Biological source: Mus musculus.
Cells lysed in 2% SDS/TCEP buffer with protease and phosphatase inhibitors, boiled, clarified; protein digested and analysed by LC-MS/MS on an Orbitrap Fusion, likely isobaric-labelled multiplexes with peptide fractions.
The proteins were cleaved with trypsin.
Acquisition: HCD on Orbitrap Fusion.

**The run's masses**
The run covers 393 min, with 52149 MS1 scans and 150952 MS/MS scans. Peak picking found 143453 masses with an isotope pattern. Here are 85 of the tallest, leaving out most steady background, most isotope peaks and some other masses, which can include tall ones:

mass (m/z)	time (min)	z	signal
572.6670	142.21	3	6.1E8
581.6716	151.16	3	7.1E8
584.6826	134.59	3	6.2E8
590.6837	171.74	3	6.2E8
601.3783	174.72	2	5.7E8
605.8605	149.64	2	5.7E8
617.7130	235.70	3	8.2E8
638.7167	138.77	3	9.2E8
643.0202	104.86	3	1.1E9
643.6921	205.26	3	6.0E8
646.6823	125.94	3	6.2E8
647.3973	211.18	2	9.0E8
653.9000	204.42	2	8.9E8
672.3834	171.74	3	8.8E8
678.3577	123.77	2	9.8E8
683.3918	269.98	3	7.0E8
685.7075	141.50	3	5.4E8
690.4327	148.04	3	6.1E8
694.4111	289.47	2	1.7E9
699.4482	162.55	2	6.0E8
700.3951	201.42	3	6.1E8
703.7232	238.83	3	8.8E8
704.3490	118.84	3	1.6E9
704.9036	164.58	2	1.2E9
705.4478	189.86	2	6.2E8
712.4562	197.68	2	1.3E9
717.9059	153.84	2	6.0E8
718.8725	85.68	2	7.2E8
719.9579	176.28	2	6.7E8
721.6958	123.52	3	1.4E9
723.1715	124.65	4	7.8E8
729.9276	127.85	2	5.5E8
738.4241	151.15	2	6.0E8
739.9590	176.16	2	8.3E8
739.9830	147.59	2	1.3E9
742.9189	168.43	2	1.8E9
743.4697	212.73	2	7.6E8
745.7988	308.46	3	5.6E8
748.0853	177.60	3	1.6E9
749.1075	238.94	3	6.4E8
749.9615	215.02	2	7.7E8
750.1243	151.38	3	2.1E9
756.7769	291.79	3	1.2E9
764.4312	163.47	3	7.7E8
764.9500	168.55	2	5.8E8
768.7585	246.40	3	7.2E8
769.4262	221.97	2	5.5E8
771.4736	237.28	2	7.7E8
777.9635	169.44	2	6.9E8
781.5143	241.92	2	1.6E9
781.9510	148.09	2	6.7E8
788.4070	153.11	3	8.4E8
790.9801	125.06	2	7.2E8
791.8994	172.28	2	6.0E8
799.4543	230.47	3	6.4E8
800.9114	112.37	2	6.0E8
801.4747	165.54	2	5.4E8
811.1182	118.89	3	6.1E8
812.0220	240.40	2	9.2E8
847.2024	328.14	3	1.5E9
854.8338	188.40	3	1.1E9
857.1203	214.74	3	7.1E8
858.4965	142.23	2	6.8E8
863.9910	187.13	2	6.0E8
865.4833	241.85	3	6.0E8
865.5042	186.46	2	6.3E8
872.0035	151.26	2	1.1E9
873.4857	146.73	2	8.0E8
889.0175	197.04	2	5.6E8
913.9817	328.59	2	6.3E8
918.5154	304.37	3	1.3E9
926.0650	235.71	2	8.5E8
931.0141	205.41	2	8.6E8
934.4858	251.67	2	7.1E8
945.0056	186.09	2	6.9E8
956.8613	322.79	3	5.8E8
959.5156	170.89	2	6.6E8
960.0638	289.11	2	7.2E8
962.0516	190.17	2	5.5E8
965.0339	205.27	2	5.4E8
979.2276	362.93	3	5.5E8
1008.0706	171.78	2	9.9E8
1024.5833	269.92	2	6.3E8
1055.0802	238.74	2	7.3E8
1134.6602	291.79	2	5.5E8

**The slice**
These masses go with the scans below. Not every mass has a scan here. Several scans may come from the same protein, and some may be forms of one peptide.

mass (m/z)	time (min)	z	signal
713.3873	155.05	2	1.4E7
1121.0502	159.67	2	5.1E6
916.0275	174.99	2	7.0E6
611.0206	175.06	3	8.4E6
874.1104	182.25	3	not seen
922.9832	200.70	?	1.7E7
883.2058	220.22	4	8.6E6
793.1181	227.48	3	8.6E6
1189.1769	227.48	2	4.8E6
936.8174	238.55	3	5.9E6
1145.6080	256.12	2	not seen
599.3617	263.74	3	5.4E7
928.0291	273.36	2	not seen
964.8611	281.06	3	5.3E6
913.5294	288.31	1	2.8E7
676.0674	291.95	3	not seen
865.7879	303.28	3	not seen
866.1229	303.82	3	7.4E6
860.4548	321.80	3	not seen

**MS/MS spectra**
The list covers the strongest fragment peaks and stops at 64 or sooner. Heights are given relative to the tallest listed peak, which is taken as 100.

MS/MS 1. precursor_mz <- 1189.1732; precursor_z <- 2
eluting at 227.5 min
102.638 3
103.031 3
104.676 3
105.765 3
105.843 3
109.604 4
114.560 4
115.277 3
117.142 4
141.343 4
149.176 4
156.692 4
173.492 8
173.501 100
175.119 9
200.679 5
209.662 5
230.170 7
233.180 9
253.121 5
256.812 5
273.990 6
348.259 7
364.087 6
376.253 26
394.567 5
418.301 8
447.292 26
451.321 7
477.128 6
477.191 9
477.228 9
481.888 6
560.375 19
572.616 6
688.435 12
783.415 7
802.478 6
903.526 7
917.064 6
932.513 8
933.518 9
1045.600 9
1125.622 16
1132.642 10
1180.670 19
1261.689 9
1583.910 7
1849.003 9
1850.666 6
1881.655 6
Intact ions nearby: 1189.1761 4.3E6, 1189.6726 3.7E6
Top candidate: (+304.21)-AALQNTTLQSLGLTGGSATIR (very high, 99%)
Marked peaks:
175.119  y1
348.259  a1
376.253  b1
447.292  b2
560.375  b3
688.435  b4
802.478  b5
903.526  b6
932.513  y10
933.518  y10 M+1
1045.600  y11
1132.642  y12
1180.670  precursor-NH3^2+

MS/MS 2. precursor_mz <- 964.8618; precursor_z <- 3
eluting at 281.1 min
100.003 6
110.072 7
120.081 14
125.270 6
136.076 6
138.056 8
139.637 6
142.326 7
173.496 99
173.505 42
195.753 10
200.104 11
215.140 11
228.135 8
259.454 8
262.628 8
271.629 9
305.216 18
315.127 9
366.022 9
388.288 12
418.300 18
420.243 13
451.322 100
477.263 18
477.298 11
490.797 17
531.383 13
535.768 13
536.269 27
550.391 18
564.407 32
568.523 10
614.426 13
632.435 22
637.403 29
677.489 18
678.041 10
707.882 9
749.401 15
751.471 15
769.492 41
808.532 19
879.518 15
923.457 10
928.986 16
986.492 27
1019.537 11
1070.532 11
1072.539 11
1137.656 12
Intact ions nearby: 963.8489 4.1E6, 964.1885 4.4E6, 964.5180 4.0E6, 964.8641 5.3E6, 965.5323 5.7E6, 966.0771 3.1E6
Top candidate: unidentified

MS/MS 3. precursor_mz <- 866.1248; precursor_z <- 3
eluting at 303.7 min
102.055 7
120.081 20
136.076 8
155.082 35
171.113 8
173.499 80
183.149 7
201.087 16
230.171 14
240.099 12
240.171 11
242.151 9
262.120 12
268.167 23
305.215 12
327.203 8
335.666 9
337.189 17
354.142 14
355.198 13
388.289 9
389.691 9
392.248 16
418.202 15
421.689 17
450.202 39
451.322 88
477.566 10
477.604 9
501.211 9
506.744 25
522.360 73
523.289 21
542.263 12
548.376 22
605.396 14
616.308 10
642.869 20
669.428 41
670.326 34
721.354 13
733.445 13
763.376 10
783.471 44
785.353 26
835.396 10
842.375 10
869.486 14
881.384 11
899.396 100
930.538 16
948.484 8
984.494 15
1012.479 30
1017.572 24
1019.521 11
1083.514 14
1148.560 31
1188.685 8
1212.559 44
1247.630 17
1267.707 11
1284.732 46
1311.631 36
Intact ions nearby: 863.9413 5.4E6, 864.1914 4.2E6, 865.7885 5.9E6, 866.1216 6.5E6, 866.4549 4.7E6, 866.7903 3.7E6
Top candidate: (+304.21)-SMM(+15.99)N(+0.98)GGLAEVPGLSFNFAK(+304.21) as its M+1 isotope (high, 90%)
Marked peaks:
102.055  E immonium
120.081  F immonium
155.082  internal-PG
171.113  internal-GL
201.087  internal-AE
242.151  internal-GLA
262.120  internal-FN
268.167  internal-PGL
305.215  tag ion
355.198  internal-PGLS
392.248  b1
451.322  y1
522.360  y2
523.289  b2
616.308  internal-PGLSFN
642.869  y9^2+
669.428  y3
670.326  b3
721.354  b4-CH4SO
783.471  y4
785.353  b4
835.396  b6-CH4SO
842.375  b5
881.384  b6-H2O
899.396  b6
930.538  y5
948.484  b7-CH4SO
1012.479  b7
1017.572  y6
1019.521  b8-CH4SO
1083.514  b8
1148.560  b9-CH4SO
1212.559  b9
1247.630  b10-CH4SO
1267.707  y9-NH3
1284.732  y9
1311.631  b10

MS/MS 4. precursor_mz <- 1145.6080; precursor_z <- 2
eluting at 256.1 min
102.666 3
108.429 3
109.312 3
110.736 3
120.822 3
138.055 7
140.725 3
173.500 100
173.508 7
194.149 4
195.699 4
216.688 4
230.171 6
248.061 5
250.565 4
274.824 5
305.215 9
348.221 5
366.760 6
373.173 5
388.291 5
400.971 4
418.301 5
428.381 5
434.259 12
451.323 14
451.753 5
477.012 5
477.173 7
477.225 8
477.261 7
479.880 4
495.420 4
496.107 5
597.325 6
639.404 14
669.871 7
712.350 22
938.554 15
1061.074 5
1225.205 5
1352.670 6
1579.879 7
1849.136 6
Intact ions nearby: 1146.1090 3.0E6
Top candidate: (+304.21)-EYDPDDSLIGEITSK(+304.21) (high, 90%)
Marked peaks:
305.215  tag ion
434.259  b1
451.323  y1
597.325  b2
639.404  y3
712.350  b3
938.554  y6
1352.670  b9

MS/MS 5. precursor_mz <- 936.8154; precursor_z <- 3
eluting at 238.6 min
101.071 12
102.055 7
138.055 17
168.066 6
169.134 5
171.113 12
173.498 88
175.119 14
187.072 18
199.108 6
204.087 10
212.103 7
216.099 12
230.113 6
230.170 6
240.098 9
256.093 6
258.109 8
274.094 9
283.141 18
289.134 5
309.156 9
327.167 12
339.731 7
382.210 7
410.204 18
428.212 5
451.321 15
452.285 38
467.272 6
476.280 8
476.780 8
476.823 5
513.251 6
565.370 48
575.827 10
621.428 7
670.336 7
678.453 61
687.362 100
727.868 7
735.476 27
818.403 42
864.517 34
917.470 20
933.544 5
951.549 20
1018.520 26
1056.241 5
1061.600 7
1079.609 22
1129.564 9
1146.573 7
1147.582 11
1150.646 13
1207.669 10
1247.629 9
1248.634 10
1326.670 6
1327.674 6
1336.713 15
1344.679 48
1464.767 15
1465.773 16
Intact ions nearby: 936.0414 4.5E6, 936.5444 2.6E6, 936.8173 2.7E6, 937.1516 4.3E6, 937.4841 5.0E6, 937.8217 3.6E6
Top candidate: (+304.21)-FIIGESQAGEQPTQTVMPGQVMR (very high, 99%)
Marked peaks:
101.071  Q immonium
102.055  E immonium
171.113  internal-IG
175.119  y1
187.072  internal-GE
199.108  internal-PT
212.103  internal-TQ-H2O
216.099  internal-SQ
230.113  internal-TQ
240.098  internal-EQ-H2O
258.109  internal-EQ
283.141  internal-PGQ
289.134  y2-NH3
309.156  internal-QPT-H2O
327.167  internal-QPT
382.210  internal-PGQV
428.212  internal-PTQT
452.285  b1
513.251  internal-PGQVM
565.370  b2
670.336  y6-NH3
678.453  b3
687.362  y6
727.868  y13-H2O^2+
735.476  b4
818.403  y7
864.517  b5
917.470  y8
933.544  b6-H2O
951.549  b6
1018.520  y9
1061.600  b7-H2O
1079.609  b7
1146.573  y10
1150.646  b8
1207.669  b9
1247.629  y11
1248.634  y11 M+1
1326.670  y12-H2O
1327.674  y12-H2O M+1
1336.713  b10
1344.679  y12
1464.767  b11
1465.773  b11 M+1

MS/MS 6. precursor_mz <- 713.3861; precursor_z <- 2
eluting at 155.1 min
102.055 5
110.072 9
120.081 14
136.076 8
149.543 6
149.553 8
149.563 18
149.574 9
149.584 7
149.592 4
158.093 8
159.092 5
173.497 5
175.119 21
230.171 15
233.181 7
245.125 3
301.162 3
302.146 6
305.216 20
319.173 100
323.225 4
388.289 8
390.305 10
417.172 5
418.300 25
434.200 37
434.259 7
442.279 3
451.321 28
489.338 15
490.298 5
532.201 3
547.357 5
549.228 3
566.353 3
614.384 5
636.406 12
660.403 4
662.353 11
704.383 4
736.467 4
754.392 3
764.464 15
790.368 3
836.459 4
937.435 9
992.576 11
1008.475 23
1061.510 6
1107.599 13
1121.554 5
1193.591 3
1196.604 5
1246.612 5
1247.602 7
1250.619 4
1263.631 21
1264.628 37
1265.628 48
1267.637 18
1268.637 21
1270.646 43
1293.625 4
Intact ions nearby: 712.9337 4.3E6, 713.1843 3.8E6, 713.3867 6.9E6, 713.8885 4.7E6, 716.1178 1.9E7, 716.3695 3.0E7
Top candidate: (+304.21)-IAFQLDDGSR (very high, 99%)
Marked peaks:
120.081  F immonium
158.093  y1-NH3
175.119  y1
245.125  y2-NH3
301.162  y3-H2O
302.146  y3-NH3
305.216  tag ion
319.173  y3
390.305  a1
417.172  y4-NH3
418.300  b1
434.200  y4
489.338  b2
532.201  y5-NH3
549.228  y5
636.406  b3
704.383  precursor-H2O^2+
736.467  a4
764.464  b4
790.368  y7
937.435  y8
992.576  b6
1008.475  y9
1107.599  b7

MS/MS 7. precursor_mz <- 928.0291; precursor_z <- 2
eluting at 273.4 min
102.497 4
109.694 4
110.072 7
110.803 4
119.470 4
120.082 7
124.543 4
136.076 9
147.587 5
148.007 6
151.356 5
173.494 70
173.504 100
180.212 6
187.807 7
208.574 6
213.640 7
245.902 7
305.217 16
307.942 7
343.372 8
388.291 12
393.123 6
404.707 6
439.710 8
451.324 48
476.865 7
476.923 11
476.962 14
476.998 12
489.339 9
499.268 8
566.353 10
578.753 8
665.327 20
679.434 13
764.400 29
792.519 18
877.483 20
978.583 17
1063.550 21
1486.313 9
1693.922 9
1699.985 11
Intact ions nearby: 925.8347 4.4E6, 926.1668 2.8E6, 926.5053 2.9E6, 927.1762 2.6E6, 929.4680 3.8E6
Top candidate: (+304.21)-C(+57.02)EAVIADILDK(+304.21) (very high, 99%)
Marked peaks:
305.217  tag ion
451.324  y1
566.353  y2
665.327  b3
679.434  y3
764.400  b4
792.519  y4
877.483  b5
978.583  y6
1063.550  b7

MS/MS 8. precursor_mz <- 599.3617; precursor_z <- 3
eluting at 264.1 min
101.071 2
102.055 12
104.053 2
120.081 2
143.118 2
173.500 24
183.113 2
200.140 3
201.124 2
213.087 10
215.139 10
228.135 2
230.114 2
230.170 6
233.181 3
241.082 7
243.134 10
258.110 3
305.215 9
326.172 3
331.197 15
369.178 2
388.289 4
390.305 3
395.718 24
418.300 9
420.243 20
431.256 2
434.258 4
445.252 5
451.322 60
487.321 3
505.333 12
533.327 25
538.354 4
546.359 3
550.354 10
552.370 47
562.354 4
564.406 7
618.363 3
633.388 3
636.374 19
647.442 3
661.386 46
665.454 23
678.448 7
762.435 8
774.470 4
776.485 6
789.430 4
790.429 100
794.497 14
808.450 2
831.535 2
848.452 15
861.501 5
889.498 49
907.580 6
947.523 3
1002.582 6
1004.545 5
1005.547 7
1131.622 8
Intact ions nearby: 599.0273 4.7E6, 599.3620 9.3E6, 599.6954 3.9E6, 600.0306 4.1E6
Top candidate: (+304.21)-DLQEVIELTK(+304.21) (very high, 99%)
Marked peaks:
101.071  Q immonium
102.055  E immonium
215.139  internal-LT
230.114  internal-QE-CO
243.134  internal-IE
258.110  internal-QE
305.215  tag ion
420.243  b1
451.322  y1
505.333  a2
533.327  b2
552.370  y2
633.388  a3
647.442  y3-H2O
661.386  b3
665.454  y3
762.435  a4
776.485  y4-H2O
790.429  b4
794.497  y4
861.501  a5
889.498  b5
907.580  y5
1002.582  b6
1131.622  b7

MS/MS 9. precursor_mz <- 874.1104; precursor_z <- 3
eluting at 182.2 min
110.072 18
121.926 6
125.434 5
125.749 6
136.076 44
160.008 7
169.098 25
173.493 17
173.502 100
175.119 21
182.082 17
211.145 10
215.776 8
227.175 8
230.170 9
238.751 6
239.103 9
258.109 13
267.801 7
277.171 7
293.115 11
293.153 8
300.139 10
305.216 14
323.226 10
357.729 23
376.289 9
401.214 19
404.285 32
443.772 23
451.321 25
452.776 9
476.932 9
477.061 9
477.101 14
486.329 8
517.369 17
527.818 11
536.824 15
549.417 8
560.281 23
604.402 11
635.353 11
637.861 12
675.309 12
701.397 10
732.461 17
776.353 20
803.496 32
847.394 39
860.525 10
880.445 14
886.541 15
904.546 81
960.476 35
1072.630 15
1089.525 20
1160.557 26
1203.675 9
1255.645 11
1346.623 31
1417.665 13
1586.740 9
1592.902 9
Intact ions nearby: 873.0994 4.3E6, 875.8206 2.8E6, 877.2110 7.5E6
Top candidate: (+304.21)-VLSQATPAMAGEAELATDQQER (very high, 99%)
Marked peaks:
169.098  internal-PA
175.119  y1
258.109  internal-QE
300.139  internal-PAM
305.216  tag ion
376.289  a1
404.285  b1
517.369  b2
560.281  y4
604.402  b3
675.309  y5
732.461  b4
776.353  y6
803.496  b5
847.394  y7
886.541  b6-H2O
904.546  b6
960.476  y8
1072.630  b8
1089.525  y9
1160.557  y10
1203.675  b9
1346.623  y12
1417.665  y13

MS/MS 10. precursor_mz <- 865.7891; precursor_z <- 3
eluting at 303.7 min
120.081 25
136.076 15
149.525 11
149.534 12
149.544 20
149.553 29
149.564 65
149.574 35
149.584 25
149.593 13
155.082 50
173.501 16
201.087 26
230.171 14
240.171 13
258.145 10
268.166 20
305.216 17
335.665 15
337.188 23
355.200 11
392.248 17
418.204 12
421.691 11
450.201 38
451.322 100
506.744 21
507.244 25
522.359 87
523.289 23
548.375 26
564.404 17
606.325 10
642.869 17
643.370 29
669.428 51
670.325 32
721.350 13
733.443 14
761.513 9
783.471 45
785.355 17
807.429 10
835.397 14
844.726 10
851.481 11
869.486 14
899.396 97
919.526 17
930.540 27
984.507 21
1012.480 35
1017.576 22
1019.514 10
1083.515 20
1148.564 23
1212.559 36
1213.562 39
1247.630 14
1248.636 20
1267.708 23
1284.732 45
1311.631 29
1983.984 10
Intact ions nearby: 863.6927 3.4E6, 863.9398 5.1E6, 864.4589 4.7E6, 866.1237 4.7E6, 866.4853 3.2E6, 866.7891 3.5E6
Top candidate: (+304.21)-SMM(+15.99)N(+0.98)GGLAEVPGLSFNFAK(+304.21) (high, 95%)
Marked peaks:
120.081  F immonium
155.082  internal-PG
201.087  internal-AE
258.145  internal-GLS
268.166  internal-PGL
305.216  tag ion
355.200  internal-PGLS
392.248  b1
451.322  y1
522.359  y2
523.289  b2
606.325  b3-CH4SO
642.869  y9^2+
669.428  y3
670.325  b3
721.350  b4-CH4SO
783.471  y4
785.355  b4
835.397  b6-CH4SO
899.396  b6
930.540  y5
1012.480  b7
1017.576  y6
1019.514  b8-CH4SO
1083.515  b8
1148.564  b9-CH4SO
1212.559  b9
1213.562  b9 M+1
1247.630  b10-CH4SO
1248.636  b10-CH4SO M+1
1267.708  y9-NH3
1284.732  y9
1311.631  b10

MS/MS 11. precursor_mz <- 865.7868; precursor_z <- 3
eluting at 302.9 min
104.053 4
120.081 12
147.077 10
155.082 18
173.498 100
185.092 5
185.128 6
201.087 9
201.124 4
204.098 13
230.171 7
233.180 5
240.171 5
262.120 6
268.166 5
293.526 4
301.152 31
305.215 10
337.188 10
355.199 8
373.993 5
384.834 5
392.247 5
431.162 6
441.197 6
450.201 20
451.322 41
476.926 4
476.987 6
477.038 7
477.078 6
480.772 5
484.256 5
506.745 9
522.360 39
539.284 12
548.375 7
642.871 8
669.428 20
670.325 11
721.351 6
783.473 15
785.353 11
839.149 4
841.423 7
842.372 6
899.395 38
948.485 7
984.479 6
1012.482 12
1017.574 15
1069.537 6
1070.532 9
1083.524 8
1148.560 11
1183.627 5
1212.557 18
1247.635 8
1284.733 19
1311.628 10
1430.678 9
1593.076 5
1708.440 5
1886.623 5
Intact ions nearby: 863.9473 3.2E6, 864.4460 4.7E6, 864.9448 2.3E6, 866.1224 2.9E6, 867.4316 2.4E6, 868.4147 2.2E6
The same precursor as scan 10. A modification may sit on another residue here, which would move the fragments between the two sites. Shared peaks include that scan's b10, y1, y2, y3, y4, y6, y9 and y9^2+.
Top candidate: (+304.21)-SM(+15.99)MN(+0.98)GGLAEVPGLSFNFAK(+304.21) (high, 90%); or (+304.21)-SMM(+15.99)N(+0.98)GGLAEVPGLSFNFAK(+304.21) (very low, 10%)
Marked peaks (best match):
104.053  M immonium
120.081  F immonium
155.082  internal-PG
185.128  internal-LA
201.087  internal-AE
201.124  internal-LS
262.120  internal-FN
268.166  internal-PGL
305.215  tag ion
355.199  internal-PGLS
392.247  b1
451.322  y1
522.360  y2
539.284  b2
642.871  y9^2+
669.428  y3
670.325  b3
721.351  b4-CH4SO
783.473  y4
785.353  b4
842.372  b5
899.395  b6
948.485  b7-CH4SO
984.479  a7
1012.482  b7
1017.574  y6
1083.524  b8
1148.560  b9-CH4SO
1212.557  b9
1247.635  b10-CH4SO
1284.733  y9
1311.628  b10

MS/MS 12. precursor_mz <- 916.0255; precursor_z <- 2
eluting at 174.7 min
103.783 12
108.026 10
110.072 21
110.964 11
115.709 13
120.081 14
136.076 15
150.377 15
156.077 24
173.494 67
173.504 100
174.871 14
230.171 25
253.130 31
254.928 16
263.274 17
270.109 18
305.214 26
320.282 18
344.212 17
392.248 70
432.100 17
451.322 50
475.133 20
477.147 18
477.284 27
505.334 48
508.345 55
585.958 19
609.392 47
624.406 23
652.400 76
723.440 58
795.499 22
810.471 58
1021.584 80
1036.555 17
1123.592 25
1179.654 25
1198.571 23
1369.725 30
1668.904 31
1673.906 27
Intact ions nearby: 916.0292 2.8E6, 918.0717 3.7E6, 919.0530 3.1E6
Top candidate: (+304.21)-SIFASPESVTGK(+304.21) (very high, 99%)
Marked peaks:
120.081  F immonium
305.214  tag ion
392.248  b1
451.322  y1
505.334  b2
508.345  y2
609.392  y3
624.406  a3
652.400  b3
723.440  b4
795.499  y5
810.471  b5
1021.584  y7
1036.555  b7
1123.592  b8
1179.654  y9

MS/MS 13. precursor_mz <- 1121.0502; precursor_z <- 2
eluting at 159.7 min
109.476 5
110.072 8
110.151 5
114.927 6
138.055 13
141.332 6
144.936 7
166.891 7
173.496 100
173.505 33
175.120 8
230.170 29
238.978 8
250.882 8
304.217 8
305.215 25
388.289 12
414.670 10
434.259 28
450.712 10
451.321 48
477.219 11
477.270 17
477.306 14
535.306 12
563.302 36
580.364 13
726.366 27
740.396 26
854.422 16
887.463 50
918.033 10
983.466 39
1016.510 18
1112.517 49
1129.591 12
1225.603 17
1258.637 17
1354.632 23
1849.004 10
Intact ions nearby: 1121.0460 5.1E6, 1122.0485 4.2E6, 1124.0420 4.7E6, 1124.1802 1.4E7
Top candidate: (+304.21)-EEYQEELEFC(+57.02)EK(+304.21) (very high, 99%)
Marked peaks:
305.215  tag ion
434.259  b1
451.321  y1
535.306  a2
563.302  b2
580.364  y2
726.366  b3
740.396  y3
854.422  b4
887.463  y4
983.466  b5
1016.510  y5
1112.517  b6
1129.591  y6
1225.603  b7
1258.637  y7
1354.632  b8

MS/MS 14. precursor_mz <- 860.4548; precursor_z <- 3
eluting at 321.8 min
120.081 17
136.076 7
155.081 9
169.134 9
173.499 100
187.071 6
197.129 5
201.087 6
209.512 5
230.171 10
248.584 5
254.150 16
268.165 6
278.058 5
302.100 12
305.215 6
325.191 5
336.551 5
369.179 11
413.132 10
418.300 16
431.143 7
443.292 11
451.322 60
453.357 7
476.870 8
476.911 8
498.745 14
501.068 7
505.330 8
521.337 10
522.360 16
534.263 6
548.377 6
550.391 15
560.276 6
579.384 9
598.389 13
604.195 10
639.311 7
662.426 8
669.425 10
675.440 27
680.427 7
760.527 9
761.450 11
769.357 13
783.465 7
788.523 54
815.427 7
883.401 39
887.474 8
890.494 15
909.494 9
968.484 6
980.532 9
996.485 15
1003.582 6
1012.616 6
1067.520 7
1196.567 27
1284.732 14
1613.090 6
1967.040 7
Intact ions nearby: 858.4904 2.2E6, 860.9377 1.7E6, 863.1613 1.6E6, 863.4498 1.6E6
Relative to scan 11, this peptide measures about 16.00 Da lighter. The peaks in common include scan 11's y1, y2, y3, y4 and y9. Moved by the same mass: that scan's b4 to 769.357, b6 to 883.401, b7 to 996.485, b8 to 1067.520, b9 to 1196.567.
Top candidate: (+304.21)-SMMN(+0.98)GGLAEVPGLSFNFAK(+304.21) (high, 95%)
Marked peaks:
120.081  F immonium
254.150  internal-VPG
268.165  internal-PGL
305.215  tag ion
451.322  y1
505.330  y2-NH3
522.360  y2
669.425  y3
769.357  b4
783.465  y4
883.401  b6
968.484  a7
996.485  b7
1067.520  b8
1196.567  b9
1284.732  y9

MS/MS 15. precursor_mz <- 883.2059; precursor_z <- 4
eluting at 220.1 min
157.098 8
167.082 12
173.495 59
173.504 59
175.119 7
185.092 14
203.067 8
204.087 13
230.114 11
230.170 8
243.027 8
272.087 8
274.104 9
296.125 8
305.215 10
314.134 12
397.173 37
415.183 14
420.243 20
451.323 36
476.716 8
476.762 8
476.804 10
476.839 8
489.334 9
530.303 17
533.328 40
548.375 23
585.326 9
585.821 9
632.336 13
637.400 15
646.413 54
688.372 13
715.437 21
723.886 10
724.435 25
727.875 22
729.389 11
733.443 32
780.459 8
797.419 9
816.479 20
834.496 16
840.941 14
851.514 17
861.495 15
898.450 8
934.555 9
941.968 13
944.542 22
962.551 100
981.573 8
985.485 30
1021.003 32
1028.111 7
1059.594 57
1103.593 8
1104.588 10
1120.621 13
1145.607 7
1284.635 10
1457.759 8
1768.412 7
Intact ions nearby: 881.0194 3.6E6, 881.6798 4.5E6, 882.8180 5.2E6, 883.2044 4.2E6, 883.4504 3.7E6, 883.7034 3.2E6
Top candidate: (+304.21)-DLLSTQPSETLASSDSFASTQPTHSWK(+304.21) (very high, 99%)
Marked peaks:
157.098  internal-PS-CO
167.082  internal-PS-H2O
185.092  internal-PS
203.067  internal-SD
230.114  internal-TQ
296.125  internal-PSE-H2O
305.215  tag ion
314.134  internal-PSE
415.183  internal-PSET
420.243  b1
451.323  y1
530.303  y6^2+
533.328  b2
585.326  y7-H2O^2+
585.821  y7-NH3^2+
637.400  y2
646.413  b3
688.372  y9^2+
715.437  b4-H2O
723.886  y10^2+
724.435  y3
733.443  b4
797.419  y11^2+
816.479  b5-H2O
834.496  b5
840.941  y12^2+
861.495  y4
898.450  y13^2+
934.555  a6
941.968  y14^2+
944.542  b6-H2O
962.551  b6
985.485  y15^2+
1021.003  y16^2+
1059.594  b7
1284.635  y21^2+

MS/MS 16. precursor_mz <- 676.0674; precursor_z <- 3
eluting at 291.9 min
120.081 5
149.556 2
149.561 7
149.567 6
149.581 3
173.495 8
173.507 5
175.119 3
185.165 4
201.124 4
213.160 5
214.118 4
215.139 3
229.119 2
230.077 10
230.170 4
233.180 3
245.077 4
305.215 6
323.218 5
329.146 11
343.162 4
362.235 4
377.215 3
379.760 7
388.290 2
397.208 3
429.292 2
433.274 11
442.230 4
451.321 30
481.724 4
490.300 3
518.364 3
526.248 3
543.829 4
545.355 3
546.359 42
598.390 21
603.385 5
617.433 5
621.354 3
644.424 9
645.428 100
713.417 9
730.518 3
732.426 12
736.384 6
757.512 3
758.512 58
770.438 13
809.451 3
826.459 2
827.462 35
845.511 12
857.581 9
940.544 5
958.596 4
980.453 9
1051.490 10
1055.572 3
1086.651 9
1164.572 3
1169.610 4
Top candidate: (+304.21)-GALVIVNDLGGDFK(+304.21) (very high, 99%)
Marked peaks:
120.081  F immonium
185.165  internal-LV-CO
201.124  internal-DL-CO
213.160  internal-LV
214.118  internal-VN
229.119  internal-DL
230.077  internal-ND
305.215  tag ion
329.146  internal-VND
343.162  internal-NDL
362.235  b1
433.274  b2
442.230  internal-IVND
451.321  y1
518.364  a3
546.359  b3
598.390  y2
617.433  a4
645.428  b4
713.417  y3
730.518  a5
758.512  b5
770.438  y4
809.451  y5-H2O
827.462  y5
857.581  b6
940.544  y6
1055.572  y7
1086.651  b8
1169.610  y8

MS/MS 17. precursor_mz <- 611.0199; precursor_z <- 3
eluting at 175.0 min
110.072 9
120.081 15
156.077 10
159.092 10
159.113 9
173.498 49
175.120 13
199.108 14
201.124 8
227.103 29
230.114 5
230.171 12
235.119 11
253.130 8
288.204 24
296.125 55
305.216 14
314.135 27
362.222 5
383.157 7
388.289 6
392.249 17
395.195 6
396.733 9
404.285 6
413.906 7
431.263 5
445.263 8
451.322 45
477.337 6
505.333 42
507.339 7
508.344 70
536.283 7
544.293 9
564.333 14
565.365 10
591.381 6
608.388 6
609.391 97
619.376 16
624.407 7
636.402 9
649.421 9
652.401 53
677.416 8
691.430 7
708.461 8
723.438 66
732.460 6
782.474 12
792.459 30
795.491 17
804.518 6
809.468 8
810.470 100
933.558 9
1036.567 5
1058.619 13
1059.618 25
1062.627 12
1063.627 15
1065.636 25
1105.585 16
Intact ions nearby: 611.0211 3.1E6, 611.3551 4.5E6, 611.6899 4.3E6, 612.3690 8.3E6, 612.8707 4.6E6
Same neutral mass as scan 12, in a different charge state and at about the same time. Recurring here: that scan's b3, b4, b5, b7, y1, y2, y3 and y5.
Top candidate: (+304.21)-SIFASPESVTGK(+304.21) (very high, 99%)
Marked peaks:
120.081  F immonium
199.108  internal-PE-CO
201.124  internal-VT
227.103  internal-PE
296.125  internal-SPE-H2O
305.216  tag ion
314.135  internal-SPE
392.249  b1
451.322  y1
477.337  a2
505.333  b2
508.344  y2
591.381  y3-H2O
609.391  y3
624.407  a3
652.401  b3
691.430  y4-NH3
708.461  y4
723.438  b4
782.474  a5
792.459  b5-H2O
795.491  y5
810.470  b5
1036.567  b7
1105.585  b8-H2O

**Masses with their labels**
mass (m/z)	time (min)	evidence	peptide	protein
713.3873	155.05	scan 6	(+304.21)-IAFQLDDGSR	Aspscr1
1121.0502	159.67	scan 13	(+304.21)-EEYQEELEFC(+57.02)EK(+304.21)	Hspbp1
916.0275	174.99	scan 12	(+304.21)-SIFASPESVTGK(+304.21)	Smndc1
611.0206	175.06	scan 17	(+304.21)-SIFASPESVTGK(+304.21)	Smndc1
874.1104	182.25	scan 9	(+304.21)-VLSQATPAMAGEAELATDQQER	Hspbp1
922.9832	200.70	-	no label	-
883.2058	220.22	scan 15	(+304.21)-DLLSTQPSETLASSDSFASTQPTHSWK(+304.21)	Smndc1
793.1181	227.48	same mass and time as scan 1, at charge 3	(+304.21)-AALQNTTLQSLGLTGGSATIR	Aspscr1
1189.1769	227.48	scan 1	(+304.21)-AALQNTTLQSLGLTGGSATIR	Aspscr1
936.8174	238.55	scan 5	(+304.21)-FIIGESQAGEQPTQTVMPGQVMR	Gphn
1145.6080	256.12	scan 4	(+304.21)-EYDPDDSLIGEITSK(+304.21)	Tyw1
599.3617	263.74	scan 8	(+304.21)-DLQEVIELTK(+304.21)	Smndc1
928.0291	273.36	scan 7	(+304.21)-C(+57.02)EAVIADILDK(+304.21)	Hsd17b4
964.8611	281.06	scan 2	no label	-
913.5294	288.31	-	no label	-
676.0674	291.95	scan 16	(+304.21)-GALVIVNDLGGDFK(+304.21)	Hsd17b4
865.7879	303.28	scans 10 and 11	(+304.21)-SMM(+15.99)N(+0.98)GGLAEVPGLSFNFAK(+304.21)	Hsd17b4
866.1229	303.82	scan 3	(+304.21)-SMM(+15.99)N(+0.98)GGLAEVPGLSFNFAK(+304.21) as its M+1 isotope	Hsd17b4
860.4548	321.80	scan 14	(+304.21)-SMMN(+0.98)GGLAEVPGLSFNFAK(+304.21)	Hsd17b4

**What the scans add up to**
- Scans 1 and 6: 2 peptides of Tether containing UBX domain for GLUT4 (Aspscr1, Q8VBT9). These scans cover residues 94-103 and 149-169 of its 550 residues.
- Scans 3, 7, 10, 11, 14 and 16: 3 peptides of Peroxisomal multifunctional enzyme type 2 (Hsd17b4, P51660). These scans cover residues 33-46, 384-402 and 424-434 of its 735 residues.
- Scans 8, 12, 15 and 17: 3 peptides of Survival of motor neuron-related-splicing factor 30 (Smndc1, Q8BGT7). These scans cover residues 38-74 and 197-208 of its 238 residues.
- Scans 9 and 13: 2 peptides of Hsp70-binding protein 1 (Hspbp1, Q99P31). These scans cover residues 97-118 and 330-341 of its 357 residues.